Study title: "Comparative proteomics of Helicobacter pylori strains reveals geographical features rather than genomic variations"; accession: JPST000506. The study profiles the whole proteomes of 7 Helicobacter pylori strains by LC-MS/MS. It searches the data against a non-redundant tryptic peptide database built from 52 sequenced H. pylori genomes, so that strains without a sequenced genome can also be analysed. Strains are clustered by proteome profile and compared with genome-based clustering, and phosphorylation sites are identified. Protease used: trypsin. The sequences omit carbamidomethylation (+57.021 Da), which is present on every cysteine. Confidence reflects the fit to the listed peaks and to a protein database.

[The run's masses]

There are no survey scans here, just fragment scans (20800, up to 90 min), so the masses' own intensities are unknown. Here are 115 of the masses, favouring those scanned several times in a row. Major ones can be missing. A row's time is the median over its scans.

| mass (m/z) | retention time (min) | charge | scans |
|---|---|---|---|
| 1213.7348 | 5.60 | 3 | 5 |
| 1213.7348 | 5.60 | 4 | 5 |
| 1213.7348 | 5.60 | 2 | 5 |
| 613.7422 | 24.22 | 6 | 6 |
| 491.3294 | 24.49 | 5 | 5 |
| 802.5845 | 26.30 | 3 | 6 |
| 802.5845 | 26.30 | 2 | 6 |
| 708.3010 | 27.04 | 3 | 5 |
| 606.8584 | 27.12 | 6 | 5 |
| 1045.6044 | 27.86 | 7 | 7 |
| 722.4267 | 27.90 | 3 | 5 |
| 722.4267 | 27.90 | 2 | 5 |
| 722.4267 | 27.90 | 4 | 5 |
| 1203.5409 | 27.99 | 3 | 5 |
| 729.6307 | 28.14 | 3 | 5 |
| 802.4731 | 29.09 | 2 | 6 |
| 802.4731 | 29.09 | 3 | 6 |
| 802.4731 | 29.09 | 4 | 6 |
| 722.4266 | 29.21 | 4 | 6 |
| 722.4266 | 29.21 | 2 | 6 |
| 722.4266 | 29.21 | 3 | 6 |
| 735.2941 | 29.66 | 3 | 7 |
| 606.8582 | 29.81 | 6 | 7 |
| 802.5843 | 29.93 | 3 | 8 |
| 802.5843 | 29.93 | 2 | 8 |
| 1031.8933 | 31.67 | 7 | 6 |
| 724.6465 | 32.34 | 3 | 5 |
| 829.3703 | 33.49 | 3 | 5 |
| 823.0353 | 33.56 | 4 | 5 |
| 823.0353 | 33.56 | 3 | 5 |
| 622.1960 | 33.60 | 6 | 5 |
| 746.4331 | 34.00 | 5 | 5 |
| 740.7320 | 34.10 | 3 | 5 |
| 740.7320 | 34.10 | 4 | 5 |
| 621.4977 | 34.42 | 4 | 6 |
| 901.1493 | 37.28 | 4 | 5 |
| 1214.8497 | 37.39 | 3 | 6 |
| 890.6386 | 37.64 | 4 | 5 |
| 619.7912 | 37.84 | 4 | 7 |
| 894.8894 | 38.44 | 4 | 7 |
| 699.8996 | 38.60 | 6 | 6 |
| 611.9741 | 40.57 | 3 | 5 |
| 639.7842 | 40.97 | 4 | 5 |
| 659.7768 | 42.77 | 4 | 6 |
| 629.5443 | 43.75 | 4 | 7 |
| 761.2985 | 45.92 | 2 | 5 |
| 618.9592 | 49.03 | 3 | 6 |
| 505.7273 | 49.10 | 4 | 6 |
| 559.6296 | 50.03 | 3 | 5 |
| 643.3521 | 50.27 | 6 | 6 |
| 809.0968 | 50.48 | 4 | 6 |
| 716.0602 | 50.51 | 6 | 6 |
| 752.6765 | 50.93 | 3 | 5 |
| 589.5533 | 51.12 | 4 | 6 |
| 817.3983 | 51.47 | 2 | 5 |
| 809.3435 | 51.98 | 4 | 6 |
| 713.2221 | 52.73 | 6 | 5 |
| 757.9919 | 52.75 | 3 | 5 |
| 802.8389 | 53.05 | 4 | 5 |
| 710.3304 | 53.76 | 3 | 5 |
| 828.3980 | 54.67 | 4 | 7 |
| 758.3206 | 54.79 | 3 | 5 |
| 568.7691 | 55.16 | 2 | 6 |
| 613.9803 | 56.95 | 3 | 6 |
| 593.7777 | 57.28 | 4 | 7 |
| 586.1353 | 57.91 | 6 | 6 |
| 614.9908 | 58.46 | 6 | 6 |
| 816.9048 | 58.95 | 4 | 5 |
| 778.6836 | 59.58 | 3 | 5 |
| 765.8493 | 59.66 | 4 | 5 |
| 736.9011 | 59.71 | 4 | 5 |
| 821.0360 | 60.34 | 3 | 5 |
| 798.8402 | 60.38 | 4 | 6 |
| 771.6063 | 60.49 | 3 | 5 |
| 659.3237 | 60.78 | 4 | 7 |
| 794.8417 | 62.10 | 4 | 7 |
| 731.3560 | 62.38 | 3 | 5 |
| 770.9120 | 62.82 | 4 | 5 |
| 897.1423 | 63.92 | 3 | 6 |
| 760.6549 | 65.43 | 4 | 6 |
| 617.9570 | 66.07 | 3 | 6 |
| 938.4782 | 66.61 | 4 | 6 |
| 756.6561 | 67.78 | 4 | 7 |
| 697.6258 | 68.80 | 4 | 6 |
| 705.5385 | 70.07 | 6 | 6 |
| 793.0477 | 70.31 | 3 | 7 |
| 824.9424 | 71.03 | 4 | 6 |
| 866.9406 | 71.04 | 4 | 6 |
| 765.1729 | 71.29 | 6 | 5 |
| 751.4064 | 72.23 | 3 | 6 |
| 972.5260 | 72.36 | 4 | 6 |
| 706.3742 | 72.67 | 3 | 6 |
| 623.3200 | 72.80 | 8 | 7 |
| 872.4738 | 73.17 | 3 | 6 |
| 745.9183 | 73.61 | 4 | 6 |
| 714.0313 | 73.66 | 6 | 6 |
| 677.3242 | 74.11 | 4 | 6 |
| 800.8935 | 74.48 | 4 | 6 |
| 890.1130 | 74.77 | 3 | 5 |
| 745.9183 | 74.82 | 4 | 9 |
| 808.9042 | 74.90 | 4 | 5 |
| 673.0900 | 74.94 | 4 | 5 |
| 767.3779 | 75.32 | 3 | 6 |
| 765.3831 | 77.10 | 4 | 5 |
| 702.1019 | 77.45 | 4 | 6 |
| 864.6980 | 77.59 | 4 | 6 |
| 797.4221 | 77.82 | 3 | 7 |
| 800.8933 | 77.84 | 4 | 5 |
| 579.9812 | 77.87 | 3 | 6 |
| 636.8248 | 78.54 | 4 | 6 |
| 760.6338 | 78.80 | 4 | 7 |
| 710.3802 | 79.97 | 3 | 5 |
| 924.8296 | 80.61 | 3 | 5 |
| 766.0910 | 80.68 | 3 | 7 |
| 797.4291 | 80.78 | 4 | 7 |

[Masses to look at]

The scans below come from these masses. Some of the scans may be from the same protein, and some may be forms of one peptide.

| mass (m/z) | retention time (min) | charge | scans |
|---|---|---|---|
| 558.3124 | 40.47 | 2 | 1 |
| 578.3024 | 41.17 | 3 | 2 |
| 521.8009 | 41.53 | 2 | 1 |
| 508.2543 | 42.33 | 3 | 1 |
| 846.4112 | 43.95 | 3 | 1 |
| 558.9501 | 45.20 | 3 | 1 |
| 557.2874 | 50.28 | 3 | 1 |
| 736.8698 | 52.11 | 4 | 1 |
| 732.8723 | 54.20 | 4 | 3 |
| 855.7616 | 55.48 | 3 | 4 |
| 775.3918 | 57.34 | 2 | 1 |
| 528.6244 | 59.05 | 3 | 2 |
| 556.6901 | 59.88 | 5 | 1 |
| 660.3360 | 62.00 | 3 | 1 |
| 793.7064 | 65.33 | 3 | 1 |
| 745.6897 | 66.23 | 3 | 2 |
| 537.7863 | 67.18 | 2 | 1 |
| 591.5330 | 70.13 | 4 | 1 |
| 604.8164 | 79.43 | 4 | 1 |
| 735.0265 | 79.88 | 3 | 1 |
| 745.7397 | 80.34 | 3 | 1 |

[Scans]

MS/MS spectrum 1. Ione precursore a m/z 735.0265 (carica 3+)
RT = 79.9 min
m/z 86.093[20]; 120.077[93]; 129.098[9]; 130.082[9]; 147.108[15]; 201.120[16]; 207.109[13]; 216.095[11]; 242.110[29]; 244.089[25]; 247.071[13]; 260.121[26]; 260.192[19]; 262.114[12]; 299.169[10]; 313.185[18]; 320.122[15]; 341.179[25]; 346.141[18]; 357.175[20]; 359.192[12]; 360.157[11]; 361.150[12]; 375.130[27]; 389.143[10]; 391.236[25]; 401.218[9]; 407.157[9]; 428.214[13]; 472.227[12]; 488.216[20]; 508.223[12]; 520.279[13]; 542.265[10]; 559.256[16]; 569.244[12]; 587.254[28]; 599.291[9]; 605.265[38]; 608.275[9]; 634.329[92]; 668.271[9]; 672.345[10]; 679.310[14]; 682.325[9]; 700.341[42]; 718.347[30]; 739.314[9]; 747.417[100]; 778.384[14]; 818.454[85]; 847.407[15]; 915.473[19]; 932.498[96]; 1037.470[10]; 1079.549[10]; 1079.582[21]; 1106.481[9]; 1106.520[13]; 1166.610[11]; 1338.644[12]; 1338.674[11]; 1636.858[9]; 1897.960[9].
Possible peptides: {"TGTVMDIFGDSFNAINEMIK": "99%"}
Fragment ions:
m/z 86.093[20] unknown; 120.077[93] unknown; 129.098[9] unknown; 130.082[9] unknown; 147.108[15] unknown; 201.120[16] unknown; 207.109[13] unknown; 216.095[11] unknown; 242.110[29] b3-H2O; 244.089[25] unknown; 247.071[13] unknown; 260.121[26] b3; 260.192[19] y2; 262.114[12] unknown; 299.169[10] unknown; 313.185[18] unknown; 320.122[15] unknown; 341.179[25] b4-H2O; 346.141[18] unknown; 357.175[20] unknown; 359.192[12] b4; 360.157[11] unknown; 361.150[12] unknown; 375.130[27] unknown; 389.143[10] unknown; 391.236[25] y3; 401.218[9] y7-NH3^2; 407.157[9] internal FGDS; 428.214[13] internal AINE; 472.227[12] b5-H2O; 488.216[20] unknown; 508.223[12] unknown; 520.279[13] y4; 542.265[10] unknown; 559.256[16] unknown; 569.244[12] unknown; 587.254[28] b6-H2O; 599.291[9] unknown; 605.265[38] b6; 608.275[9] unknown; 634.329[92] y5; 668.271[9] unknown; 672.345[10] unknown; 679.310[14] unknown; 682.325[9] unknown; 700.341[42] b7-H2O; 718.347[30] b7; 739.314[9] unknown; 747.417[100] y6; 778.384[14] unknown; 818.454[85] y7; 847.407[15] b8-H2O; 915.473[19] y8-NH3; 932.498[96] y8; 1037.470[10] b10; 1079.549[10] y9; 1079.582[21] unknown; 1106.481[9] b11-H2O; 1106.520[13] unknown; 1166.610[11] y10; 1338.644[12] y12; 1338.674[11] unknown; 1636.858[9] unknown; 1897.960[9] unknown.

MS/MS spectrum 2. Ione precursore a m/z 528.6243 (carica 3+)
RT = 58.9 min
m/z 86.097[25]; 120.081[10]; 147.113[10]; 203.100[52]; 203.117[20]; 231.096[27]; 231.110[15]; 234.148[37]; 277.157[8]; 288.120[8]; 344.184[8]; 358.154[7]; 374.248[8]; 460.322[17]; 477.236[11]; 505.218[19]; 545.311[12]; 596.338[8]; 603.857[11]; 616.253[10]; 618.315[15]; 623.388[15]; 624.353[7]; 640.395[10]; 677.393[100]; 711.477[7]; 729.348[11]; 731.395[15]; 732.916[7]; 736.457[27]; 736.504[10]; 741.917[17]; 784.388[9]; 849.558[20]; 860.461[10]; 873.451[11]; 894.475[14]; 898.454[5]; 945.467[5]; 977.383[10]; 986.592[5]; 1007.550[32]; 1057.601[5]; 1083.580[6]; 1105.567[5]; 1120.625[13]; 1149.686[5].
Possible peptides: {"TEFGYHIIYLISK": "99%"}
Fragment ions:
m/z 86.097[25] Imm-L/I; 120.081[10] Imm-F; 147.113[10] y1; 203.100[52] unknown; 203.117[20] unknown; 231.096[27] b2; 231.110[15] unknown; 234.148[37] y2; 277.157[8] internal IY; 288.120[8] unknown; 344.184[8] unknown; 358.154[7] internal GYH; 374.248[8] unknown; 460.322[17] y4; 477.236[11] unknown; 505.218[19] unknown; 545.311[12] unknown; 596.338[8] unknown; 603.857[11] y10^2; 616.253[10] unknown; 618.315[15] unknown; 623.388[15] y5; 624.353[7] unknown; 640.395[10] unknown; 677.393[100] y11^2; 711.477[7] unknown; 729.348[11] unknown; 731.395[15] unknown; 732.916[7] y12-H2O^2; 736.457[27] y6; 736.504[10] unknown; 741.917[17] y12^2; 784.388[9] unknown; 849.558[20] y7; 860.461[10] unknown; 873.451[11] unknown; 894.475[14] unknown; 898.454[5] unknown; 945.467[5] unknown; 977.383[10] unknown; 986.592[5] unknown; 1007.550[32] unknown; 1057.601[5] unknown; 1083.580[6] unknown; 1105.567[5] unknown; 1120.625[13] unknown; 1149.686[5] y9.

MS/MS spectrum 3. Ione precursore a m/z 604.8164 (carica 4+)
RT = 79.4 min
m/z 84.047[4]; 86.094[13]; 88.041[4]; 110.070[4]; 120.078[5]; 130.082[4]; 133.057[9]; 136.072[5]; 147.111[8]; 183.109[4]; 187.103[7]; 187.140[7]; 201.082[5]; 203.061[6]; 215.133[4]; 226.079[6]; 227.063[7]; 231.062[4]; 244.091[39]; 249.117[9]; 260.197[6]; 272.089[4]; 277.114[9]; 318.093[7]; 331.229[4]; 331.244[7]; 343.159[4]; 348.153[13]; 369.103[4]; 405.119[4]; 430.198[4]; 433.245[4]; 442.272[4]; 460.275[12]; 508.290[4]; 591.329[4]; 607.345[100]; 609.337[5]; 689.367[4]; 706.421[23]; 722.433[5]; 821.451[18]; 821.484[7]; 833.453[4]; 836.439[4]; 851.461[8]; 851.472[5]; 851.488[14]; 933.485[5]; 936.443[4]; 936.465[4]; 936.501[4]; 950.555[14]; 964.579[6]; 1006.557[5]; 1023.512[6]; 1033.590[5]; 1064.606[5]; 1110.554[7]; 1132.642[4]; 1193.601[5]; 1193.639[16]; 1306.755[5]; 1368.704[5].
Possible peptides: {"DQVSGLLHTIELSSDDVFEAIK": "99%"}
Fragment ions:
m/z 84.047[4] unknown; 86.094[13] Imm-L/I; 88.041[4] a1; 110.070[4] Imm-H; 120.078[5] unknown; 130.082[4] unknown; 133.057[9] unknown; 136.072[5] unknown; 147.111[8] y1; 183.109[4] unknown; 187.103[7] unknown; 187.140[7] unknown; 201.082[5] unknown; 203.061[6] unknown; 215.133[4] unknown; 226.079[6] b2-H2O; 227.063[7] b2-NH3; 231.062[4] internal DD; 244.091[39] b2; 249.117[9] unknown; 260.197[6] y2; 272.089[4] unknown; 277.114[9] unknown; 318.093[7] internal SDD; 331.229[4] y3; 331.244[7] unknown; 343.159[4] b3; 348.153[13] internal FEA; 369.103[4] unknown; 405.119[4] unknown; 430.198[4] b4; 433.245[4] unknown; 442.272[4] y4-H2O; 460.275[12] y4; 508.290[4] unknown; 591.329[4] unknown; 607.345[100] y5; 609.337[5] unknown; 689.367[4] unknown; 706.421[23] y6; 722.433[5] unknown; 821.451[18] y7; 821.484[7] unknown; 833.453[4] unknown; 836.439[4] unknown; 851.461[8] unknown; 851.472[5] unknown; 851.488[14] unknown; 933.485[5] b9-H2O; 936.443[4] unknown; 936.465[4] y8; 936.501[4] unknown; 950.555[14] unknown; 964.579[6] unknown; 1006.557[5] unknown; 1023.512[6] y9; 1033.590[5] unknown; 1064.606[5] unknown; 1110.554[7] unknown; 1132.642[4] unknown; 1193.601[5] b11; 1193.639[16] unknown; 1306.755[5] unknown; 1368.704[5] unknown.

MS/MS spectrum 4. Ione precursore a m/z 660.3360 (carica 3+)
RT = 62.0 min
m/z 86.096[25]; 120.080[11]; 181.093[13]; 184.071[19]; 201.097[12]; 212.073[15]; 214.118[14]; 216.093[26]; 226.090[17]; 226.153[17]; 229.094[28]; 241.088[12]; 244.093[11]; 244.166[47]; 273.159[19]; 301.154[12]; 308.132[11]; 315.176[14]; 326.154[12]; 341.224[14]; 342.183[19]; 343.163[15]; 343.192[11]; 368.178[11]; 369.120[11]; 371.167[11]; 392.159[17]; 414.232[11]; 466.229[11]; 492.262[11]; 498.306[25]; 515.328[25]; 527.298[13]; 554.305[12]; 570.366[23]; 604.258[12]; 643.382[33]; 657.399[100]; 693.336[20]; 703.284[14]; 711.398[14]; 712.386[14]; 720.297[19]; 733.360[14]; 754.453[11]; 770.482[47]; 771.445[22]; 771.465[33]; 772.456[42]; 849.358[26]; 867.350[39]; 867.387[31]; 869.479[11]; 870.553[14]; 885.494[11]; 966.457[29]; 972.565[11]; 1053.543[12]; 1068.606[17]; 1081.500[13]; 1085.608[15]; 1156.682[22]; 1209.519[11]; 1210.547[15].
Possible peptides: {"EPGSGYEFVNEISGGVIPK": "90%"}
Fragment ions:
m/z 86.096[25] Imm-L/I; 120.080[11] Imm-F; 181.093[13] unknown; 184.071[19] unknown; 201.097[12] unknown; 212.073[15] unknown; 214.118[14] unknown; 216.093[26] unknown; 226.090[17] unknown; 226.153[17] unknown; 229.094[28] unknown; 241.088[12] unknown; 244.093[11] unknown; 244.166[47] y2; 273.159[19] unknown; 301.154[12] internal SGGV; 308.132[11] unknown; 315.176[14] unknown; 326.154[12] unknown; 341.224[14] unknown; 342.183[19] unknown; 343.163[15] internal VNE; 343.192[11] unknown; 368.178[11] unknown; 369.120[11] unknown; 371.167[11] unknown; 392.159[17] unknown; 414.232[11] unknown; 466.229[11] unknown; 492.262[11] unknown; 498.306[25] unknown; 515.328[25] unknown; 527.298[13] unknown; 554.305[12] unknown; 570.366[23] y6; 604.258[12] unknown; 643.382[33] unknown; 657.399[100] y7; 693.336[20] unknown; 703.284[14] unknown; 711.398[14] unknown; 712.386[14] unknown; 720.297[19] b7; 733.360[14] unknown; 754.453[11] unknown; 770.482[47] y8; 771.445[22] unknown; 771.465[33] unknown; 772.456[42] unknown; 849.358[26] b8-H2O; 867.350[39] b8; 867.387[31] unknown; 869.479[11] unknown; 870.553[14] unknown; 885.494[11] unknown; 966.457[29] unknown; 972.565[11] unknown; 1053.543[12] unknown; 1068.606[17] unknown; 1081.500[13] unknown; 1085.608[15] unknown; 1156.682[22] unknown; 1209.519[11] b11; 1210.547[15] unknown.

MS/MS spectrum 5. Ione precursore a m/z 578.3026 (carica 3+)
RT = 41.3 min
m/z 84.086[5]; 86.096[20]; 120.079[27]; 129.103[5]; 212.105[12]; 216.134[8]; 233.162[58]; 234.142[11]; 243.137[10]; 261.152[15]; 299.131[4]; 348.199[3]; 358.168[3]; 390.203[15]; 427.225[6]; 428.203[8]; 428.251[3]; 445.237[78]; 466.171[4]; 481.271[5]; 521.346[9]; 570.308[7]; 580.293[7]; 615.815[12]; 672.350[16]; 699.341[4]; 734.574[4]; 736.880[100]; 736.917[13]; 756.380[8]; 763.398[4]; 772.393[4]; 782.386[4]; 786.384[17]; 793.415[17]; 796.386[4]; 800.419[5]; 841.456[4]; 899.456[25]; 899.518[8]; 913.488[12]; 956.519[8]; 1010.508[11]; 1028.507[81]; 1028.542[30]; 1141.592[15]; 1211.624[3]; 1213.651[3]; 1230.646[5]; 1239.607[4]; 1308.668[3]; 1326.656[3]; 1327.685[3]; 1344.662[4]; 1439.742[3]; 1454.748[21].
Possible peptides: {"FIELANRDTIDPNSK": "99%"}
Fragment ions:
m/z 84.086[5] unknown; 86.096[20] Imm-L/I; 120.079[27] Imm-F; 129.103[5] y1-H2O; 212.105[12] internal PN; 216.134[8] y2-H2O; 233.162[58] a2; 234.142[11] y2; 243.137[10] internal IE; 261.152[15] unknown; 299.131[4] unknown; 348.199[3] unknown; 358.168[3] unknown; 390.203[15] b3; 427.225[6] y4-H2O; 428.203[8] unknown; 428.251[3] unknown; 445.237[78] y4; 466.171[4] unknown; 481.271[5] unknown; 521.346[9] unknown; 570.308[7] unknown; 580.293[7] y10^2; 615.815[12] y11^2; 672.350[16] y12^2; 699.341[4] unknown; 734.574[4] unknown; 736.880[100] y13^2; 736.917[13] unknown; 756.380[8] y7-H2O; 763.398[4] unknown; 772.393[4] unknown; 782.386[4] unknown; 786.384[17] unknown; 793.415[17] y14^2; 796.386[4] unknown; 800.419[5] unknown; 841.456[4] unknown; 899.456[25] unknown; 899.518[8] unknown; 913.488[12] unknown; 956.519[8] unknown; 1010.508[11] unknown; 1028.507[81] y9-NH3; 1028.542[30] unknown; 1141.592[15] unknown; 1211.624[3] unknown; 1213.651[3] unknown; 1230.646[5] unknown; 1239.607[4] unknown; 1308.668[3] unknown; 1326.656[3] y12-NH3; 1327.685[3] unknown; 1344.662[4] unknown; 1439.742[3] unknown; 1454.748[21] y13-H2O.

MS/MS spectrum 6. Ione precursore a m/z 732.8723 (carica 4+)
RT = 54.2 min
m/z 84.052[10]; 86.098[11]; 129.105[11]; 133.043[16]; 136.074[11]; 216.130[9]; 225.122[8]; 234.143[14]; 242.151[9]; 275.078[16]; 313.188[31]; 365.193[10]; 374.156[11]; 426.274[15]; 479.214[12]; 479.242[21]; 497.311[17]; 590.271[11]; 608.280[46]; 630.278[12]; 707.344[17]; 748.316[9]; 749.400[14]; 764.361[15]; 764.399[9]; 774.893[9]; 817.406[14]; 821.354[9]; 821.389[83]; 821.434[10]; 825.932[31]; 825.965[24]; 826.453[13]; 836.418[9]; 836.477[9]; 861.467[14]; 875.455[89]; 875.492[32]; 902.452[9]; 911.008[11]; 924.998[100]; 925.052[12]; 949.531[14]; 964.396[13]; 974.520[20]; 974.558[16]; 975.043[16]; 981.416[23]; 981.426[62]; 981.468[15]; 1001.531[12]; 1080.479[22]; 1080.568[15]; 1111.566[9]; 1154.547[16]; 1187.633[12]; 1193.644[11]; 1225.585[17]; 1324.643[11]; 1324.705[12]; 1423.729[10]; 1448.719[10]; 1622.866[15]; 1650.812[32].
Possible peptides: {"AIQLAHDSIMLGRDEVVVCGGVENMSK": "98%"}
Fragment ions:
m/z 84.052[10] unknown; 86.098[11] Imm-L/I; 129.105[11] unknown; 133.043[16] Imm-C(cam); 136.074[11] unknown; 216.130[9] y2-H2O; 225.122[8] unknown; 234.143[14] y2; 242.151[9] internal IQ; 275.078[16] unknown; 313.188[31] b3; 365.193[10] y3; 374.156[11] unknown; 426.274[15] b4; 479.214[12] unknown; 479.242[21] unknown; 497.311[17] b5; 590.271[11] y11^2; 608.280[46] y5; 630.278[12] unknown; 707.344[17] y6; 748.316[9] unknown; 749.400[14] b7; 764.361[15] y7; 764.399[9] unknown; 774.893[9] unknown; 817.406[14] b23^3; 821.354[9] unknown; 821.389[83] y8; 821.434[10] unknown; 825.932[31] b15^2; 825.965[24] unknown; 826.453[13] unknown; 836.418[9] b8; 836.477[9] unknown; 861.467[14] unknown; 875.455[89] b16^2; 875.492[32] unknown; 902.452[9] unknown; 911.008[11] unknown; 924.998[100] b17^2; 925.052[12] unknown; 949.531[14] b9; 964.396[13] y9-NH3; 974.520[20] b18^2; 974.558[16] unknown; 975.043[16] unknown; 981.416[23] y9; 981.426[62] unknown; 981.468[15] y18-H2O^2; 1001.531[12] unknown; 1080.479[22] y10; 1080.568[15] b10; 1111.566[9] b21^2; 1154.547[16] unknown; 1187.633[12] unknown; 1193.644[11] b11; 1225.585[17] unknown; 1324.643[11] unknown; 1324.705[12] unknown; 1423.729[10] unknown; 1448.719[10] unknown; 1622.866[15] unknown; 1650.812[32] b15.

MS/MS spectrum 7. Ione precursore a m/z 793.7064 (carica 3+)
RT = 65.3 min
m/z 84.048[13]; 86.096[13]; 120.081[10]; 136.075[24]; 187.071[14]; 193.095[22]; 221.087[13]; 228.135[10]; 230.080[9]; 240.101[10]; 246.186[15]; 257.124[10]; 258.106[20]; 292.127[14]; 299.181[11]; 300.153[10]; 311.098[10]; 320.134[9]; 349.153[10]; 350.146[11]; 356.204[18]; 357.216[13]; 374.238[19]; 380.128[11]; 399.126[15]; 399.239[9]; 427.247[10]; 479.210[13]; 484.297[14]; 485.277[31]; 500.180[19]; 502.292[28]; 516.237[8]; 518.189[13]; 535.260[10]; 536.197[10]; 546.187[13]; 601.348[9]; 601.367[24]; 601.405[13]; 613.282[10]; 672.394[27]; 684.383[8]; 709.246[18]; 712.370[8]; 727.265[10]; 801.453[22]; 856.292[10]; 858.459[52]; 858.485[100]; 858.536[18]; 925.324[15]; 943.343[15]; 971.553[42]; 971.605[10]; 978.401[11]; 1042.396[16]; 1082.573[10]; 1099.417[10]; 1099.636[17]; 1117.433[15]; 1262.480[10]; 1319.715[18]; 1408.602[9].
Possible peptides: {"EDDGFYM(ox)SVGYQIGEAVQQVK": "99%"}
Fragment ions:
m/z 84.048[13] unknown; 86.096[13] Imm-L/I; 120.081[10] Imm-F; 136.075[24] Imm-Y; 187.071[14] internal GE; 193.095[22] unknown; 221.087[13] unknown; 228.135[10] internal VQ; 230.080[9] unknown; 240.101[10] unknown; 246.186[15] unknown; 257.124[10] internal QQ; 258.106[20] internal GEA; 292.127[14] internal YQ; 299.181[11] unknown; 300.153[10] internal IGE; 311.098[10] unknown; 320.134[9] unknown; 349.153[10] internal GYQ; 350.146[11] unknown; 356.204[18] unknown; 357.216[13] y3-NH3; 374.238[19] y3; 380.128[11] unknown; 399.126[15] unknown; 399.239[9] unknown; 427.247[10] unknown; 479.210[13] unknown; 484.297[14] unknown; 485.277[31] y4-NH3; 500.180[19] unknown; 502.292[28] y4; 516.237[8] unknown; 518.189[13] unknown; 535.260[10] unknown; 536.197[10] unknown; 546.187[13] b5-H2O; 601.348[9] unknown; 601.367[24] y5; 601.405[13] unknown; 613.282[10] unknown; 672.394[27] y6; 684.383[8] unknown; 709.246[18] b6-H2O; 712.370[8] unknown; 727.265[10] b6; 801.453[22] y7; 856.292[10] b7-H2O; 858.459[52] y8; 858.485[100] unknown; 858.536[18] unknown; 925.324[15] unknown; 943.343[15] unknown; 971.553[42] y9; 971.605[10] unknown; 978.401[11] unknown; 1042.396[16] b9-H2O; 1082.573[10] y10-NH3; 1099.417[10] b10-H2O; 1099.636[17] unknown; 1117.433[15] b10; 1262.480[10] b11-H2O; 1319.715[18] y12; 1408.602[9] unknown.

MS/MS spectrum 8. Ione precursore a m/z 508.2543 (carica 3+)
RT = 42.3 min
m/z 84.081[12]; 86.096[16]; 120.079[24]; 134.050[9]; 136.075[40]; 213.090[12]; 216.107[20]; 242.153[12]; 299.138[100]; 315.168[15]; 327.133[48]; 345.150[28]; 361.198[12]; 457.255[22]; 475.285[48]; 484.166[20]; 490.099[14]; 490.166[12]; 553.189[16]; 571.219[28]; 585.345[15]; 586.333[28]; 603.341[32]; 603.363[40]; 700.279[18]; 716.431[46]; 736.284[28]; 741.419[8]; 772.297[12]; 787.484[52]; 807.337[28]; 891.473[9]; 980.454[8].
Possible peptides: {"EEQDSFALQSQLK": "90%"}
Fragment ions:
m/z 84.081[12] Imm-K-NH3; 86.096[16] Imm-L/I; 120.079[24] Imm-F; 134.050[9] unknown; 136.075[40] unknown; 213.090[12] unknown; 216.107[20] unknown; 242.153[12] unknown; 299.138[100] unknown; 315.168[15] unknown; 327.133[48] unknown; 345.150[28] unknown; 361.198[12] unknown; 457.255[22] unknown; 475.285[48] y4; 484.166[20] b4-H2O; 490.099[14] unknown; 490.166[12] unknown; 553.189[16] unknown; 571.219[28] unknown; 585.345[15] y5-H2O; 586.333[28] unknown; 603.341[32] y5; 603.363[40] unknown; 700.279[18] unknown; 716.431[46] y6; 736.284[28] b6; 741.419[8] unknown; 772.297[12] unknown; 787.484[52] unknown; 807.337[28] unknown; 891.473[9] unknown; 980.454[8] unknown.

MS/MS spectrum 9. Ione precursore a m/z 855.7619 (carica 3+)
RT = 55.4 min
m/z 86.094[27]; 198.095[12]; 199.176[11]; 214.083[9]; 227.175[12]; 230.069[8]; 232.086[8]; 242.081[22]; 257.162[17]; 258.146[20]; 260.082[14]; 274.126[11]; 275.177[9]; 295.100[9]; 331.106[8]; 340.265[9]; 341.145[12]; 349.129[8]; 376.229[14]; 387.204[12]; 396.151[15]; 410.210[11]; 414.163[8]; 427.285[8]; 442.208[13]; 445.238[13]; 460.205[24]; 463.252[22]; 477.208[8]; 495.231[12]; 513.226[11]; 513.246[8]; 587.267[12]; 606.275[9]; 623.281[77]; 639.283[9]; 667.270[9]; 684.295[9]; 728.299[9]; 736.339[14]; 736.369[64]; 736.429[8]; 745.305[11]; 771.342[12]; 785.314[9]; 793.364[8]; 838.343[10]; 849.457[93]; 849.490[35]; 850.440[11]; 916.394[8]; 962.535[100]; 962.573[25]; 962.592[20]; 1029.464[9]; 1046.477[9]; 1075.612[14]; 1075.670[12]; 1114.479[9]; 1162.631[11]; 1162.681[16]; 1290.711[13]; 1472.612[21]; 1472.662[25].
Possible peptides: {"DGSVTAGNSSGINDGASIIILCSTKK": "60%"}
Fragment ions:
m/z 86.094[27] unknown; 198.095[12] unknown; 199.176[11] unknown; 214.083[9] unknown; 227.175[12] unknown; 230.069[8] unknown; 232.086[8] unknown; 242.081[22] b3-H2O; 257.162[17] unknown; 258.146[20] internal SGI; 260.082[14] unknown; 274.126[11] unknown; 275.177[9] unknown; 295.100[9] unknown; 331.106[8] unknown; 340.265[9] unknown; 341.145[12] b4-H2O; 349.129[8] unknown; 376.229[14] unknown; 387.204[12] internal ILC; 396.151[15] unknown; 410.210[11] unknown; 414.163[8] unknown; 427.285[8] unknown; 442.208[13] unknown; 445.238[13] unknown; 460.205[24] b5; 463.252[22] unknown; 477.208[8] unknown; 495.231[12] unknown; 513.226[11] unknown; 513.246[8] unknown; 587.267[12] unknown; 606.275[9] unknown; 623.281[77] unknown; 639.283[9] unknown; 667.270[9] unknown; 684.295[9] b8-H2O; 728.299[9] unknown; 736.339[14] unknown; 736.369[64] unknown; 736.429[8] unknown; 745.305[11] unknown; 771.342[12] unknown; 785.314[9] unknown; 793.364[8] unknown; 838.343[10] unknown; 849.457[93] unknown; 849.490[35] y7; 850.440[11] unknown; 916.394[8] unknown; 962.535[100] unknown; 962.573[25] y8; 962.592[20] unknown; 1029.464[9] unknown; 1046.477[9] b12; 1075.612[14] unknown; 1075.670[12] unknown; 1114.479[9] unknown; 1162.631[11] unknown; 1162.681[16] y10; 1290.711[13] unknown; 1472.612[21] unknown; 1472.662[25] unknown.

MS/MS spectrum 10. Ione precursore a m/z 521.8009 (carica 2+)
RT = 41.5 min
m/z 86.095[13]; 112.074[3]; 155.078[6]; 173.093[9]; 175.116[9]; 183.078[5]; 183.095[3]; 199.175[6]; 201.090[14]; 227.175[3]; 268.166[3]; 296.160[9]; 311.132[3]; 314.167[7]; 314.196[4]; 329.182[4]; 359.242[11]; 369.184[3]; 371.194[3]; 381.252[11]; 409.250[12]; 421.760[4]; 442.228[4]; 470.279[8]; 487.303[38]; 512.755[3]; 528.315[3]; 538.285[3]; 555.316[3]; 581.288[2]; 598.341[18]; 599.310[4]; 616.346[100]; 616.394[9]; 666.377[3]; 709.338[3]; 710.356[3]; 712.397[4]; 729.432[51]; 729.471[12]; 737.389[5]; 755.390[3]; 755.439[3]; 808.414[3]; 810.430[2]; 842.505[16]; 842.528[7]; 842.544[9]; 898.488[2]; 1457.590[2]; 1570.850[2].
Possible peptides: {"EALIEQAIR": "99%"}
Fragment ions:
m/z 86.095[13] Imm-L/I; 112.074[3] unknown; 155.078[6] unknown; 173.093[9] a2; 175.116[9] y1; 183.078[5] b2-H2O; 183.095[3] unknown; 199.175[6] unknown; 201.090[14] b2; 227.175[3] internal LI; 268.166[3] unknown; 296.160[9] b3-H2O; 311.132[3] unknown; 314.167[7] b3; 314.196[4] unknown; 329.182[4] unknown; 359.242[11] y3; 369.184[3] unknown; 371.194[3] internal IEQ; 381.252[11] unknown; 409.250[12] b4-H2O; 421.760[4] y7^2; 442.228[4] unknown; 470.279[8] y4-NH3; 487.303[38] y4; 512.755[3] unknown; 528.315[3] unknown; 538.285[3] b5-H2O; 555.316[3] unknown; 581.288[2] unknown; 598.341[18] y5-H2O; 599.310[4] y5-NH3; 616.346[100] y5; 616.394[9] unknown; 666.377[3] unknown; 709.338[3] unknown; 710.356[3] unknown; 712.397[4] y6-NH3; 729.432[51] y6; 729.471[12] unknown; 737.389[5] b7-H2O; 755.390[3] b7; 755.439[3] unknown; 808.414[3] unknown; 810.430[2] unknown; 842.505[16] y7; 842.528[7] unknown; 842.544[9] unknown; 898.488[2] unknown; 1457.590[2] unknown; 1570.850[2] unknown.

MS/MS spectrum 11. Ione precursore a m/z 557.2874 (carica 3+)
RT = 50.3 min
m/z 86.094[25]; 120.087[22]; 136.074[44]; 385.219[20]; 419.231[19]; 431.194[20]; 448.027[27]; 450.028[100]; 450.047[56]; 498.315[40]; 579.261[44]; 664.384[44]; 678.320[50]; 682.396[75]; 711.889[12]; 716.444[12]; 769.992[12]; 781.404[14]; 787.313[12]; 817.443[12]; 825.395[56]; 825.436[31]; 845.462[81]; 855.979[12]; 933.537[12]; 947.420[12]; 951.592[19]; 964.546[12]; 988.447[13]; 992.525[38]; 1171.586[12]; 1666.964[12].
Possible peptides: {"RLDIPSYFVCSGQK": "90%"}
Fragment ions:
m/z 86.094[25] Imm-L/I; 120.087[22] unknown; 136.074[44] Imm-Y; 385.219[20] b3; 419.231[19] y4; 431.194[20] unknown; 448.027[27] unknown; 450.028[100] unknown; 450.047[56] unknown; 498.315[40] b4; 579.261[44] y5; 664.384[44] b6-H2O; 678.320[50] y6; 682.396[75] b6; 711.889[12] unknown; 716.444[12] unknown; 769.992[12] unknown; 781.404[14] unknown; 787.313[12] unknown; 817.443[12] unknown; 825.395[56] y7; 825.436[31] unknown; 845.462[81] b7; 855.979[12] unknown; 933.537[12] unknown; 947.420[12] unknown; 951.592[19] unknown; 964.546[12] unknown; 988.447[13] y8; 992.525[38] b8; 1171.586[12] unknown; 1666.964[12] unknown.

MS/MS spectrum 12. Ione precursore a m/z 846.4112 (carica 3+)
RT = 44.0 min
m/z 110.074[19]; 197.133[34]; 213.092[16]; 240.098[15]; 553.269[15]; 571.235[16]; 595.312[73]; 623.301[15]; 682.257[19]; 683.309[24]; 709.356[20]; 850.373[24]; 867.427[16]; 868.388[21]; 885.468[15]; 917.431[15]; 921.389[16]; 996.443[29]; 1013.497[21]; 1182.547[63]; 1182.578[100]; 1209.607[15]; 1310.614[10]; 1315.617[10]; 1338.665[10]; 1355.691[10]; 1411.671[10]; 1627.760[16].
Possible peptides: {"QLNANENTQITQPDNFNPYTSK": "60%"}
Fragment ions:
m/z 110.074[19] unknown; 197.133[34] unknown; 213.092[16] unknown; 240.098[15] unknown; 553.269[15] unknown; 571.235[16] unknown; 595.312[73] y5; 623.301[15] unknown; 682.257[19] unknown; 683.309[24] unknown; 709.356[20] y6; 850.373[24] unknown; 867.427[16] unknown; 868.388[21] b8-NH3; 885.468[15] unknown; 917.431[15] unknown; 921.389[16] unknown; 996.443[29] b9-NH3; 1013.497[21] unknown; 1182.547[63] y10; 1182.578[100] unknown; 1209.607[15] b11-H2O; 1310.614[10] y11; 1315.617[10] unknown; 1338.665[10] unknown; 1355.691[10] unknown; 1411.671[10] y12; 1627.760[16] unknown.

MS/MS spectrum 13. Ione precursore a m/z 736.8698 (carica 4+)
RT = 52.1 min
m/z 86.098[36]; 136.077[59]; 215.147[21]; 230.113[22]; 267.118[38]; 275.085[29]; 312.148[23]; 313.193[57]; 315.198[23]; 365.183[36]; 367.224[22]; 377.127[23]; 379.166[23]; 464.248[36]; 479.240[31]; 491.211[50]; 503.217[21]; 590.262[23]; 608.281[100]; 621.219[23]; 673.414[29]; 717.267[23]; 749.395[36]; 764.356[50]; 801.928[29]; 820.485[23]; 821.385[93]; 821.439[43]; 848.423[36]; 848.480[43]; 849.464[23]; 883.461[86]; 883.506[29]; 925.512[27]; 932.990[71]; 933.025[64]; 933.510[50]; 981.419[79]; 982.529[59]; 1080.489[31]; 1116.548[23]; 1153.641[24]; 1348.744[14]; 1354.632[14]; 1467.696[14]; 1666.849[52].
Compared with scan 6, the neutral mass is about 15.99 Da heavier. Recurring here: scan 6's b3, b7, y3, y5, y7, y8, y9 and y10. Moved by the same mass, divided by the ion's charge: scan 6's b16^2 to 883.461, b17^2 to 932.990, b18^2 to 982.529.
Possible peptides: {"AIQLAHDSIM(ox)LGRDEVVVCGGVENMSK": "90%"}
Fragment ions:
m/z 86.098[36] Imm-L/I; 136.077[59] unknown; 215.147[21] unknown; 230.113[22] unknown; 267.118[38] unknown; 275.085[29] internal CGG; 312.148[23] unknown; 313.193[57] b3; 315.198[23] unknown; 365.183[36] y3; 367.224[22] unknown; 377.127[23] unknown; 379.166[23] unknown; 464.248[36] unknown; 479.240[31] y4; 491.211[50] y9^2; 503.217[21] unknown; 590.262[23] y5-H2O; 608.281[100] y5; 621.219[23] unknown; 673.414[29] unknown; 717.267[23] unknown; 749.395[36] b7; 764.356[50] y7; 801.928[29] unknown; 820.485[23] unknown; 821.385[93] y8; 821.439[43] unknown; 848.423[36] unknown; 848.480[43] unknown; 849.464[23] unknown; 883.461[86] b16^2; 883.506[29] unknown; 925.512[27] unknown; 932.990[71] b17^2; 933.025[64] unknown; 933.510[50] unknown; 981.419[79] y9; 982.529[59] b18^2; 1080.489[31] y10; 1116.548[23] unknown; 1153.641[24] unknown; 1348.744[14] unknown; 1354.632[14] unknown; 1467.696[14] unknown; 1666.849[52] b15.

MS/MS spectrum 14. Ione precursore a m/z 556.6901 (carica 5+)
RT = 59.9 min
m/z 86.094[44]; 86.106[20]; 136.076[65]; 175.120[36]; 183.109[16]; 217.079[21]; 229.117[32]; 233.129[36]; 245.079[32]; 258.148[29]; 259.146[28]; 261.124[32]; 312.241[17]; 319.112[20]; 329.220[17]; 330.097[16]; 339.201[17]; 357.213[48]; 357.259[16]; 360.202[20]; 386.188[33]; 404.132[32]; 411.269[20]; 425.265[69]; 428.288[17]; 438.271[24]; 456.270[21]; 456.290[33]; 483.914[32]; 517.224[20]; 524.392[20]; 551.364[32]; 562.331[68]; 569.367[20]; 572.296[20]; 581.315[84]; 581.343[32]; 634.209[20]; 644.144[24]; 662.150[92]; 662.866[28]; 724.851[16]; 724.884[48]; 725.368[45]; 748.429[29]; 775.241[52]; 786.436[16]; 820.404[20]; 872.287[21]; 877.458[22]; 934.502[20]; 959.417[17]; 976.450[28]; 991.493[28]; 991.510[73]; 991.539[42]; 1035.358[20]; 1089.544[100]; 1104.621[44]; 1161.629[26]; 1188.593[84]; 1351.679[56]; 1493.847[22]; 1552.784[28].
Possible peptides: {"ASVVVIIDEVDSNNYGLGGESVHHLR": "99%"}
Fragment ions:
m/z 86.094[44] Imm-L/I; 86.106[20] unknown; 136.076[65] Imm-Y; 175.120[36] y1; 183.109[16] unknown; 217.079[21] unknown; 229.117[32] unknown; 233.129[36] unknown; 245.079[32] unknown; 258.148[29] b3; 259.146[28] unknown; 261.124[32] unknown; 312.241[17] unknown; 319.112[20] unknown; 329.220[17] a4; 330.097[16] unknown; 339.201[17] b4-H2O; 357.213[48] b4; 357.259[16] unknown; 360.202[20] unknown; 386.188[33] unknown; 404.132[32] unknown; 411.269[20] unknown; 425.265[69] y3; 428.288[17] a5; 438.271[24] b5-H2O; 456.270[21] unknown; 456.290[33] b5; 483.914[32] unknown; 517.224[20] unknown; 524.392[20] unknown; 551.364[32] b6-H2O; 562.331[68] y4; 569.367[20] b6; 572.296[20] y11-H2O^2; 581.315[84] y11^2; 581.343[32] unknown; 634.209[20] unknown; 644.144[24] unknown; 662.150[92] unknown; 662.866[28] unknown; 724.851[16] unknown; 724.884[48] unknown; 725.368[45] unknown; 748.429[29] y6; 775.241[52] unknown; 786.436[16] unknown; 820.404[20] y15^2; 872.287[21] unknown; 877.458[22] y7; 934.502[20] y8; 959.417[17] unknown; 976.450[28] unknown; 991.493[28] unknown; 991.510[73] y9; 991.539[42] unknown; 1035.358[20] unknown; 1089.544[100] unknown; 1104.621[44] y10; 1161.629[26] y11; 1188.593[84] unknown; 1351.679[56] unknown; 1493.847[22] unknown; 1552.784[28] y14.

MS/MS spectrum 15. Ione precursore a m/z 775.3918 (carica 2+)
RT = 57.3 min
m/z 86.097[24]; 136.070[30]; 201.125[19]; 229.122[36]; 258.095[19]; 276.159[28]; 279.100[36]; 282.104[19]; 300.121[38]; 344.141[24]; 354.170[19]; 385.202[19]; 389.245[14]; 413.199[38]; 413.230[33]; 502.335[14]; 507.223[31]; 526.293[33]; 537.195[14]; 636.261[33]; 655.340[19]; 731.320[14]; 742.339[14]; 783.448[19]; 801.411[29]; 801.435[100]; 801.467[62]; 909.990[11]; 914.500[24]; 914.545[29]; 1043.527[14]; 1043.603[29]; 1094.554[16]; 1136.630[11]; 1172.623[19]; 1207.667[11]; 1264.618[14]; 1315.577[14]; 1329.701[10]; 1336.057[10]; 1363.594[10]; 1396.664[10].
Possible peptides: {"YDVEEIPSDLLEK": "99%"}
Fragment ions:
m/z 86.097[24] Imm-L/I; 136.070[30] unknown; 201.125[19] unknown; 229.122[36] unknown; 258.095[19] unknown; 276.159[28] y2; 279.100[36] b2; 282.104[19] unknown; 300.121[38] internal PSD; 344.141[24] unknown; 354.170[19] unknown; 385.202[19] unknown; 389.245[14] y3; 413.199[38] unknown; 413.230[33] unknown; 502.335[14] y4; 507.223[31] b4; 526.293[33] internal PSDLL; 537.195[14] unknown; 636.261[33] b5; 655.340[19] internal PSDLLE; 731.320[14] unknown; 742.339[14] unknown; 783.448[19] y7-H2O; 801.411[29] unknown; 801.435[100] y7; 801.467[62] unknown; 909.990[11] unknown; 914.500[24] unknown; 914.545[29] y8; 1043.527[14] unknown; 1043.603[29] unknown; 1094.554[16] unknown; 1136.630[11] unknown; 1172.623[19] y10; 1207.667[11] unknown; 1264.618[14] unknown; 1315.577[14] unknown; 1329.701[10] unknown; 1336.057[10] unknown; 1363.594[10] unknown; 1396.664[10] unknown.

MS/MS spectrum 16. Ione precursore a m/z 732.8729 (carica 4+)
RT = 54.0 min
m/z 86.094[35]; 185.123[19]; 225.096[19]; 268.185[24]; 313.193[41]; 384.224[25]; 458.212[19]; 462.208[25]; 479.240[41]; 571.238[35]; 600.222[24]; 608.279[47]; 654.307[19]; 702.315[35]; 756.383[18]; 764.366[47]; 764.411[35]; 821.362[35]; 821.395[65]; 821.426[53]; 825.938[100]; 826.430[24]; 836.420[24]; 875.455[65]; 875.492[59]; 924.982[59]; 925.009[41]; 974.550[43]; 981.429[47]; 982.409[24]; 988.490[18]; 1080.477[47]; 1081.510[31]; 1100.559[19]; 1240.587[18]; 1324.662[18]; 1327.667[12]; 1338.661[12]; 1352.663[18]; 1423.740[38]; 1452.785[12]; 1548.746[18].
The same precursor as scan 6 and at about the same time. The peaks in common include scan 6's b15^2, b16^2, b17^2, y5, y7, y8, y9 and y10.
Possible peptides: {"AIQLAHDSIMLGRDEVVVCGGVENMSK": "80%", "AIQLAHDAIM(ox)LGRDEVVVCGGVENMSK": "5%"}
Another sequence also explains some of the peaks.
Fragment ions, taking the likeliest candidate:
m/z 86.094[35] Imm-L/I; 185.123[19] unknown; 225.096[19] unknown; 268.185[24] unknown; 313.193[41] b3; 384.224[25] unknown; 458.212[19] unknown; 462.208[25] y4-NH3; 479.240[41] y4; 571.238[35] unknown; 600.222[24] unknown; 608.279[47] y5; 654.307[19] unknown; 702.315[35] unknown; 756.383[18] unknown; 764.366[47] y7; 764.411[35] unknown; 821.362[35] unknown; 821.395[65] y8; 821.426[53] unknown; 825.938[100] b15^2; 826.430[24] unknown; 836.420[24] b8; 875.455[65] b16^2; 875.492[59] unknown; 924.982[59] b17^2; 925.009[41] unknown; 974.550[43] unknown; 981.429[47] y9; 982.409[24] unknown; 988.490[18] unknown; 1080.477[47] y10; 1081.510[31] y20-H2O^2; 1100.559[19] unknown; 1240.587[18] unknown; 1324.662[18] unknown; 1327.667[12] unknown; 1338.661[12] unknown; 1352.663[18] unknown; 1423.740[38] unknown; 1452.785[12] unknown; 1548.746[18] unknown.

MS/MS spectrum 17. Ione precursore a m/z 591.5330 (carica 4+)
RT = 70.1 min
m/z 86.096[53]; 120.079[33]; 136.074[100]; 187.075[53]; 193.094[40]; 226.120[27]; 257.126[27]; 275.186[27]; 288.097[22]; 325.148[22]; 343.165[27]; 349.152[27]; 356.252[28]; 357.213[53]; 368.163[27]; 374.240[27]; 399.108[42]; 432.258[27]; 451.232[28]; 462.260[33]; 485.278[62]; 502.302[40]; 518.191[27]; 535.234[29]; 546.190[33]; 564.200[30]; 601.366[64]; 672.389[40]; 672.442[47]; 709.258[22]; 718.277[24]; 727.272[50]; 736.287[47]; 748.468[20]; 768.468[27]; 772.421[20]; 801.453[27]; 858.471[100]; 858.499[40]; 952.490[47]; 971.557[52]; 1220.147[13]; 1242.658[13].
Compared with scan 7, this peptide measures about 15.99 Da lighter. Shared peaks include that scan's y3, y4, y5, y7, y8 and y9.
Possible peptides: {"EDDGFYMSVGYQIGEAVQQVK": "90%"}
Fragment ions:
m/z 86.096[53] Imm-L/I; 120.079[33] Imm-F; 136.074[100] Imm-Y; 187.075[53] unknown; 193.094[40] unknown; 226.120[27] unknown; 257.126[27] internal QQ; 275.186[27] unknown; 288.097[22] unknown; 325.148[22] unknown; 343.165[27] unknown; 349.152[27] internal GYQ; 356.252[28] unknown; 357.213[53] y3-NH3; 368.163[27] internal GFY; 374.240[27] y3; 399.108[42] b4-H2O; 432.258[27] unknown; 451.232[28] unknown; 462.260[33] unknown; 485.278[62] y4-NH3; 502.302[40] y4; 518.191[27] unknown; 535.234[29] unknown; 546.190[33] b5-H2O; 564.200[30] b5; 601.366[64] y5; 672.389[40] unknown; 672.442[47] unknown; 709.258[22] b6-H2O; 718.277[24] unknown; 727.272[50] unknown; 736.287[47] unknown; 748.468[20] unknown; 768.468[27] unknown; 772.421[20] unknown; 801.453[27] y7; 858.471[100] y8; 858.499[40] unknown; 952.490[47] unknown; 971.557[52] y9; 1220.147[13] unknown; 1242.658[13] unknown.

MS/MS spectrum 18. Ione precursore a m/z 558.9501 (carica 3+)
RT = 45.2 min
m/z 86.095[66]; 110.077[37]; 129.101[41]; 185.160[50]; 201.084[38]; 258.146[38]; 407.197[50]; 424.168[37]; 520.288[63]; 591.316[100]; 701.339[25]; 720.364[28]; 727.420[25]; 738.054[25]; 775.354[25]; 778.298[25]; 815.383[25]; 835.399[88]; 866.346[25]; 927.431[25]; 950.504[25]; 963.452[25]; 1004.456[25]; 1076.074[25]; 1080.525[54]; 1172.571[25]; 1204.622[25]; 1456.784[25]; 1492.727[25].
Possible peptides: {"LVEAVAEQDEALMEK": "90%"}
Fragment ions:
m/z 86.095[66] Imm-L/I; 110.077[37] unknown; 129.101[41] unknown; 185.160[50] unknown; 201.084[38] unknown; 258.146[38] y2-H2O; 407.197[50] y3; 424.168[37] unknown; 520.288[63] y4; 591.316[100] y5; 701.339[25] unknown; 720.364[28] y6; 727.420[25] unknown; 738.054[25] unknown; 775.354[25] unknown; 778.298[25] unknown; 815.383[25] unknown; 835.399[88] y7; 866.346[25] unknown; 927.431[25] unknown; 950.504[25] unknown; 963.452[25] y8; 1004.456[25] unknown; 1076.074[25] unknown; 1080.525[54] unknown; 1172.571[25] unknown; 1204.622[25] unknown; 1456.784[25] unknown; 1492.727[25] unknown.

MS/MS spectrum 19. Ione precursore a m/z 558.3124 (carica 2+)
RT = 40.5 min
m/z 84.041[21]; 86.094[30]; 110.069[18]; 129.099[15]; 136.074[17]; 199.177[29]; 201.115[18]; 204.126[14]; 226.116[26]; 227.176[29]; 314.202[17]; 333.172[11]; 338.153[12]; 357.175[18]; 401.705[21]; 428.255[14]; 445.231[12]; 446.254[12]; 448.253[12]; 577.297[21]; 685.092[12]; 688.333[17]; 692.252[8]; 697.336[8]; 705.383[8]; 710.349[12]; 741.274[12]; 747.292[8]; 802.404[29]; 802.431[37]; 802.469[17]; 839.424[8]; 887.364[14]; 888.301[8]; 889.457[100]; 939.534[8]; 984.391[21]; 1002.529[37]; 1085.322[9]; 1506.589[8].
Possible peptides: {"ILSPQMIGEK": "99%"}
Fragment ions:
m/z 84.041[21] unknown; 86.094[30] Imm-L/I; 110.069[18] unknown; 129.099[15] y1-H2O; 136.074[17] unknown; 199.177[29] a2; 201.115[18] unknown; 204.126[14] unknown; 226.116[26] internal PQ; 227.176[29] b2; 314.202[17] b3; 333.172[11] y3; 338.153[12] unknown; 357.175[18] unknown; 401.705[21] y7^2; 428.255[14] y4-H2O; 445.231[12] y8^2; 446.254[12] y4; 448.253[12] unknown; 577.297[21] y5; 685.092[12] unknown; 688.333[17] y6-NH3; 692.252[8] unknown; 697.336[8] unknown; 705.383[8] unknown; 710.349[12] unknown; 741.274[12] unknown; 747.292[8] unknown; 802.404[29] y7; 802.431[37] unknown; 802.469[17] unknown; 839.424[8] unknown; 887.364[14] unknown; 888.301[8] unknown; 889.457[100] y8; 939.534[8] unknown; 984.391[21] unknown; 1002.529[37] y9; 1085.322[9] unknown; 1506.589[8] unknown.

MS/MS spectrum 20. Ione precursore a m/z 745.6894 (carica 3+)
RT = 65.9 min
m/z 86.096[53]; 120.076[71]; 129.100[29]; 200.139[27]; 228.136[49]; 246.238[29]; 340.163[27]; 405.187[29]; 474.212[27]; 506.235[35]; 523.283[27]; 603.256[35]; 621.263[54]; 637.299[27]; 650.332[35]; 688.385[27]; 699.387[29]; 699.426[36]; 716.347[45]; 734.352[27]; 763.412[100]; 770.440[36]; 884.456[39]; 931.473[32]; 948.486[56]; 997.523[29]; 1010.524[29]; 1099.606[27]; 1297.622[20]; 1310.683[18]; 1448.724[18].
Possible peptides: {"TGTVM(ox)DIFGDSFNAINEM(ox)IK": "90%"}
Fragment ions:
m/z 86.096[53] Imm-L/I; 120.076[71] unknown; 129.100[29] unknown; 200.139[27] unknown; 228.136[49] unknown; 246.238[29] unknown; 340.163[27] unknown; 405.187[29] internal GTVM(ox); 474.212[27] unknown; 506.235[35] b5; 523.283[27] unknown; 603.256[35] b6-H2O; 621.263[54] b6; 637.299[27] unknown; 650.332[35] y5; 688.385[27] unknown; 699.387[29] unknown; 699.426[36] unknown; 716.347[45] b7-H2O; 734.352[27] b7; 763.412[100] y6; 770.440[36] unknown; 884.456[39] unknown; 931.473[32] y8-NH3; 948.486[56] y8; 997.523[29] unknown; 1010.524[29] unknown; 1099.606[27] unknown; 1297.622[20] y11; 1310.683[18] unknown; 1448.724[18] unknown.

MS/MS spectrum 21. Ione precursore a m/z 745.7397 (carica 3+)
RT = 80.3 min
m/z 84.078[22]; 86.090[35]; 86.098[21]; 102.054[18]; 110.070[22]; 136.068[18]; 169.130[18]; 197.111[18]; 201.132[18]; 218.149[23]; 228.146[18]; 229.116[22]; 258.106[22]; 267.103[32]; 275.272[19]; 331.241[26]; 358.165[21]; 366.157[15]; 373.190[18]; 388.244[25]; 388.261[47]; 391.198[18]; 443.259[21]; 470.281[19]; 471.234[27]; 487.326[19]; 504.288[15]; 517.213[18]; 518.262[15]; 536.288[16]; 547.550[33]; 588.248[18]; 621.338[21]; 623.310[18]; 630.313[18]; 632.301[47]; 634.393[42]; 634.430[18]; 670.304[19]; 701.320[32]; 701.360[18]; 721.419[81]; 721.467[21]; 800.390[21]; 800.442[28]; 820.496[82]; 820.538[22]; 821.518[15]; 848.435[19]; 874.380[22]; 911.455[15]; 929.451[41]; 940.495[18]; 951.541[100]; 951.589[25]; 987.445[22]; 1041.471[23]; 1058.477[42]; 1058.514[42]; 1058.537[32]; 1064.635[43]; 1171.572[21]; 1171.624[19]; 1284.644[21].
Possible peptides: {"ALCENLVEELLMVSFVGIAK": "99%"}
Fragment ions:
m/z 84.078[22] unknown; 86.090[35] unknown; 86.098[21] Imm-L/I; 102.054[18] Imm-E; 110.070[22] unknown; 136.068[18] unknown; 169.130[18] unknown; 197.111[18] unknown; 201.132[18] unknown; 218.149[23] y2; 228.146[18] unknown; 229.116[22] unknown; 258.106[22] unknown; 267.103[32] unknown; 275.272[19] unknown; 331.241[26] unknown; 358.165[21] internal VEE; 366.157[15] unknown; 373.190[18] unknown; 388.244[25] unknown; 388.261[47] y4; 391.198[18] internal SFVG; 443.259[21] unknown; 470.281[19] unknown; 471.234[27] unknown; 487.326[19] y5; 504.288[15] unknown; 517.213[18] internal LCEN; 518.262[15] unknown; 536.288[16] unknown; 547.550[33] unknown; 588.248[18] b5; 621.338[21] unknown; 623.310[18] unknown; 630.313[18] unknown; 632.301[47] unknown; 634.393[42] y6; 634.430[18] unknown; 670.304[19] unknown; 701.320[32] b6; 701.360[18] unknown; 721.419[81] y7; 721.467[21] unknown; 800.390[21] b7; 800.442[28] unknown; 820.496[82] y8; 820.538[22] unknown; 821.518[15] unknown; 848.435[19] unknown; 874.380[22] unknown; 911.455[15] unknown; 929.451[41] b8; 940.495[18] unknown; 951.541[100] y9; 951.589[25] unknown; 987.445[22] unknown; 1041.471[23] b9-NH3; 1058.477[42] b9; 1058.514[42] unknown; 1058.537[32] unknown; 1064.635[43] y10; 1171.572[21] b10; 1171.624[19] unknown; 1284.644[21] b11.

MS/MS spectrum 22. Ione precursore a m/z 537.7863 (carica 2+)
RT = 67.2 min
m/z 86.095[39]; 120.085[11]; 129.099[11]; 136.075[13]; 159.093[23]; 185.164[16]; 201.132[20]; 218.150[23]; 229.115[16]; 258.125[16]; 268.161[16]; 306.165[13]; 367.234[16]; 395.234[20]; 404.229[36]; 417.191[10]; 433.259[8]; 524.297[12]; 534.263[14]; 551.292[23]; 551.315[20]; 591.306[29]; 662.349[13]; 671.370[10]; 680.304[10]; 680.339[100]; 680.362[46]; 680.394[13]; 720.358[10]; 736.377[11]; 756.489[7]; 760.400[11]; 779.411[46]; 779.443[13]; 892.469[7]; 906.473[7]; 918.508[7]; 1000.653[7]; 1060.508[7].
Possible peptides: {"(pyro)-QALVEFWAK": "99%"}
Fragment ions:
m/z 86.095[39] Imm-L/I; 120.085[11] unknown; 129.099[11] unknown; 136.075[13] unknown; 159.093[23] Imm-W; 185.164[16] unknown; 201.132[20] unknown; 218.150[23] y2; 229.115[16] unknown; 258.125[16] internal WA; 268.161[16] a3; 306.165[13] unknown; 367.234[16] a4; 395.234[20] b4; 404.229[36] y3; 417.191[10] unknown; 433.259[8] unknown; 524.297[12] unknown; 534.263[14] y4-NH3; 551.292[23] y4; 551.315[20] unknown; 591.306[29] unknown; 662.349[13] unknown; 671.370[10] unknown; 680.304[10] unknown; 680.339[100] y5; 680.362[46] unknown; 680.394[13] unknown; 720.358[10] unknown; 736.377[11] unknown; 756.489[7] unknown; 760.400[11] unknown; 779.411[46] y6; 779.443[13] unknown; 892.469[7] unknown; 906.473[7] unknown; 918.508[7] unknown; 1000.653[7] unknown; 1060.508[7] unknown.

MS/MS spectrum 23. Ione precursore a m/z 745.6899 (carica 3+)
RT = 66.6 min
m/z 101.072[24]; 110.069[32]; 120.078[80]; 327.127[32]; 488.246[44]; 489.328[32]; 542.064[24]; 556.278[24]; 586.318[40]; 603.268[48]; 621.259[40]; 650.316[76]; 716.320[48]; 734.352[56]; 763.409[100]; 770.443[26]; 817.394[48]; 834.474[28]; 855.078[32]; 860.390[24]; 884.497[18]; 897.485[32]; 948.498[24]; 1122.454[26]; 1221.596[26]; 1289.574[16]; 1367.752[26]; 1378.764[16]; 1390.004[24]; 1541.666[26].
Same precursor as scan 20. Shared peaks include scan 20's b6, b7, y6 and y8.
Possible peptides: {"TGTVM(ox)DIFGDSFNAINEM(ox)IK": "90%"}
Fragment ions:
m/z 101.072[24] unknown; 110.069[32] unknown; 120.078[80] Imm-F; 327.127[32] unknown; 488.246[44] unknown; 489.328[32] unknown; 542.064[24] unknown; 556.278[24] unknown; 586.318[40] unknown; 603.268[48] unknown; 621.259[40] b6; 650.316[76] y5; 716.320[48] b7-H2O; 734.352[56] b7; 763.409[100] y6; 770.443[26] y7-CH4SO; 817.394[48] unknown; 834.474[28] unknown; 855.078[32] unknown; 860.390[24] unknown; 884.497[18] y8-CH4SO; 897.485[32] unknown; 948.498[24] y8; 1122.454[26] unknown; 1221.596[26] unknown; 1289.574[16] unknown; 1367.752[26] unknown; 1378.764[16] unknown; 1390.004[24] unknown; 1541.666[26] unknown.

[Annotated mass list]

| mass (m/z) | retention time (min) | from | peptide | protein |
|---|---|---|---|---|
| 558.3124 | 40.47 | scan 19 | ILSPQMIGEK | atpD |
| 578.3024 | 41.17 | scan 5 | FIELANRDTIDPNSK | HP_0175 (or a close relative) |
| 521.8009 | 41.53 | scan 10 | EALIEQAIR | a variant or close relative of HP_0175 |
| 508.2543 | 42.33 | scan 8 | EEQDSFALQSQLK | a variant or close relative of Acetyl-CoA C-acetyltransferase (A0A7K1P1U1) |
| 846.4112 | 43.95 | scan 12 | QLNANENTQITQPDNFNPYTSK (uncertain) | a variant or close relative of SabA N-terminal extracellular adhesion domain-containing protein (A0AB36KF49), if the peptide is right |
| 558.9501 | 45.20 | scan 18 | LVEAVAEQDEALMEK | fusA |
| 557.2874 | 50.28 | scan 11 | RLDIPSYFVCSGQK | a variant or close relative of rpsD |
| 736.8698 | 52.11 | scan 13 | AIQLAHDSIM(ox)LGRDEVVVCGGVENMSK | a variant or close relative of Acetyl-CoA C-acetyltransferase (A0A7K1P1U1) |
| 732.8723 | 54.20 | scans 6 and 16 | AIQLAHDSIMLGRDEVVVCGGVENMSK | a variant or close relative of Acetyl-CoA C-acetyltransferase (A0A7K1P1U1) |
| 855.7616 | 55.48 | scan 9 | DGSVTAGNSSGINDGASIIILCSTKK (uncertain) | a variant or close relative of Acetyl-CoA C-acetyltransferase (A0A7K1P1U1), if the peptide is right |
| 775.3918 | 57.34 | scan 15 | YDVEEIPSDLLEK | fusA |
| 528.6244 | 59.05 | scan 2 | TEFGYHIIYLISK | HP_0175 (or a close relative) |
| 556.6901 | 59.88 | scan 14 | ASVVVIIDEVDSNNYGLGGESVHHLR | Tautomerase (A0A086RNY5) |
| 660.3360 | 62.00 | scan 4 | EPGSGYEFVNEISGGVIPK | fusA |
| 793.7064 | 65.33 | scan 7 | EDDGFYM(ox)SVGYQIGEAVQQVK | SabA N-terminal extracellular adhesion domain-containing protein (A0AB36KF49) |
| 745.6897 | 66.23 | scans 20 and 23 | TGTVM(ox)DIFGDSFNAINEM(ox)IK | a variant or close relative of SabA N-terminal extracellular adhesion domain-containing protein (A0AB36KF49) |
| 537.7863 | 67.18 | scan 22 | (pyro)-QALVEFWAK | HP_0175 (or a close relative) |
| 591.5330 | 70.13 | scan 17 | EDDGFYMSVGYQIGEAVQQVK | SabA N-terminal extracellular adhesion domain-containing protein (A0AB36KF49) |
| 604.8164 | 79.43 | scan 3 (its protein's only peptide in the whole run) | DQVSGLLHTIELSSDDVFEAIK | mreB (rests on one peptide) |
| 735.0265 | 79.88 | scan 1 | TGTVMDIFGDSFNAINEMIK | a variant or close relative of SabA N-terminal extracellular adhesion domain-containing protein (A0AB36KF49) |
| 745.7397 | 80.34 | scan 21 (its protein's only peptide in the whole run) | ALCENLVEELLMVSFVGIAK | a variant or close relative of ileS (rests on one peptide) |

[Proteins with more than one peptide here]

- Scans 1, 7, 17, 20 and 23: 2 peptides of SabA N-terminal extracellular adhesion domain-containing protein (B0X41_06135, A0AB36KF49) or of its close relatives. Scan 12 may belong here too.
- Scans 2, 5, 10 and 22: 4 peptides of Putative peptidyl-prolyl cis-trans isomerase HP_0175 (HP_0175, P56112) or of its close relatives.
- Scans 4, 15 and 18: 3 peptides of Elongation factor G (fusA, P56002). These scans cover residues 195-207, 215-229 and 517-535 of its 692 residues.
- Scans 6, 8 and 13: 2 peptides of Acetyl-CoA C-acetyltransferase (F7218_07425, A0A7K1P1U1) or of its close relatives. Scans 9 and 16 may belong here too.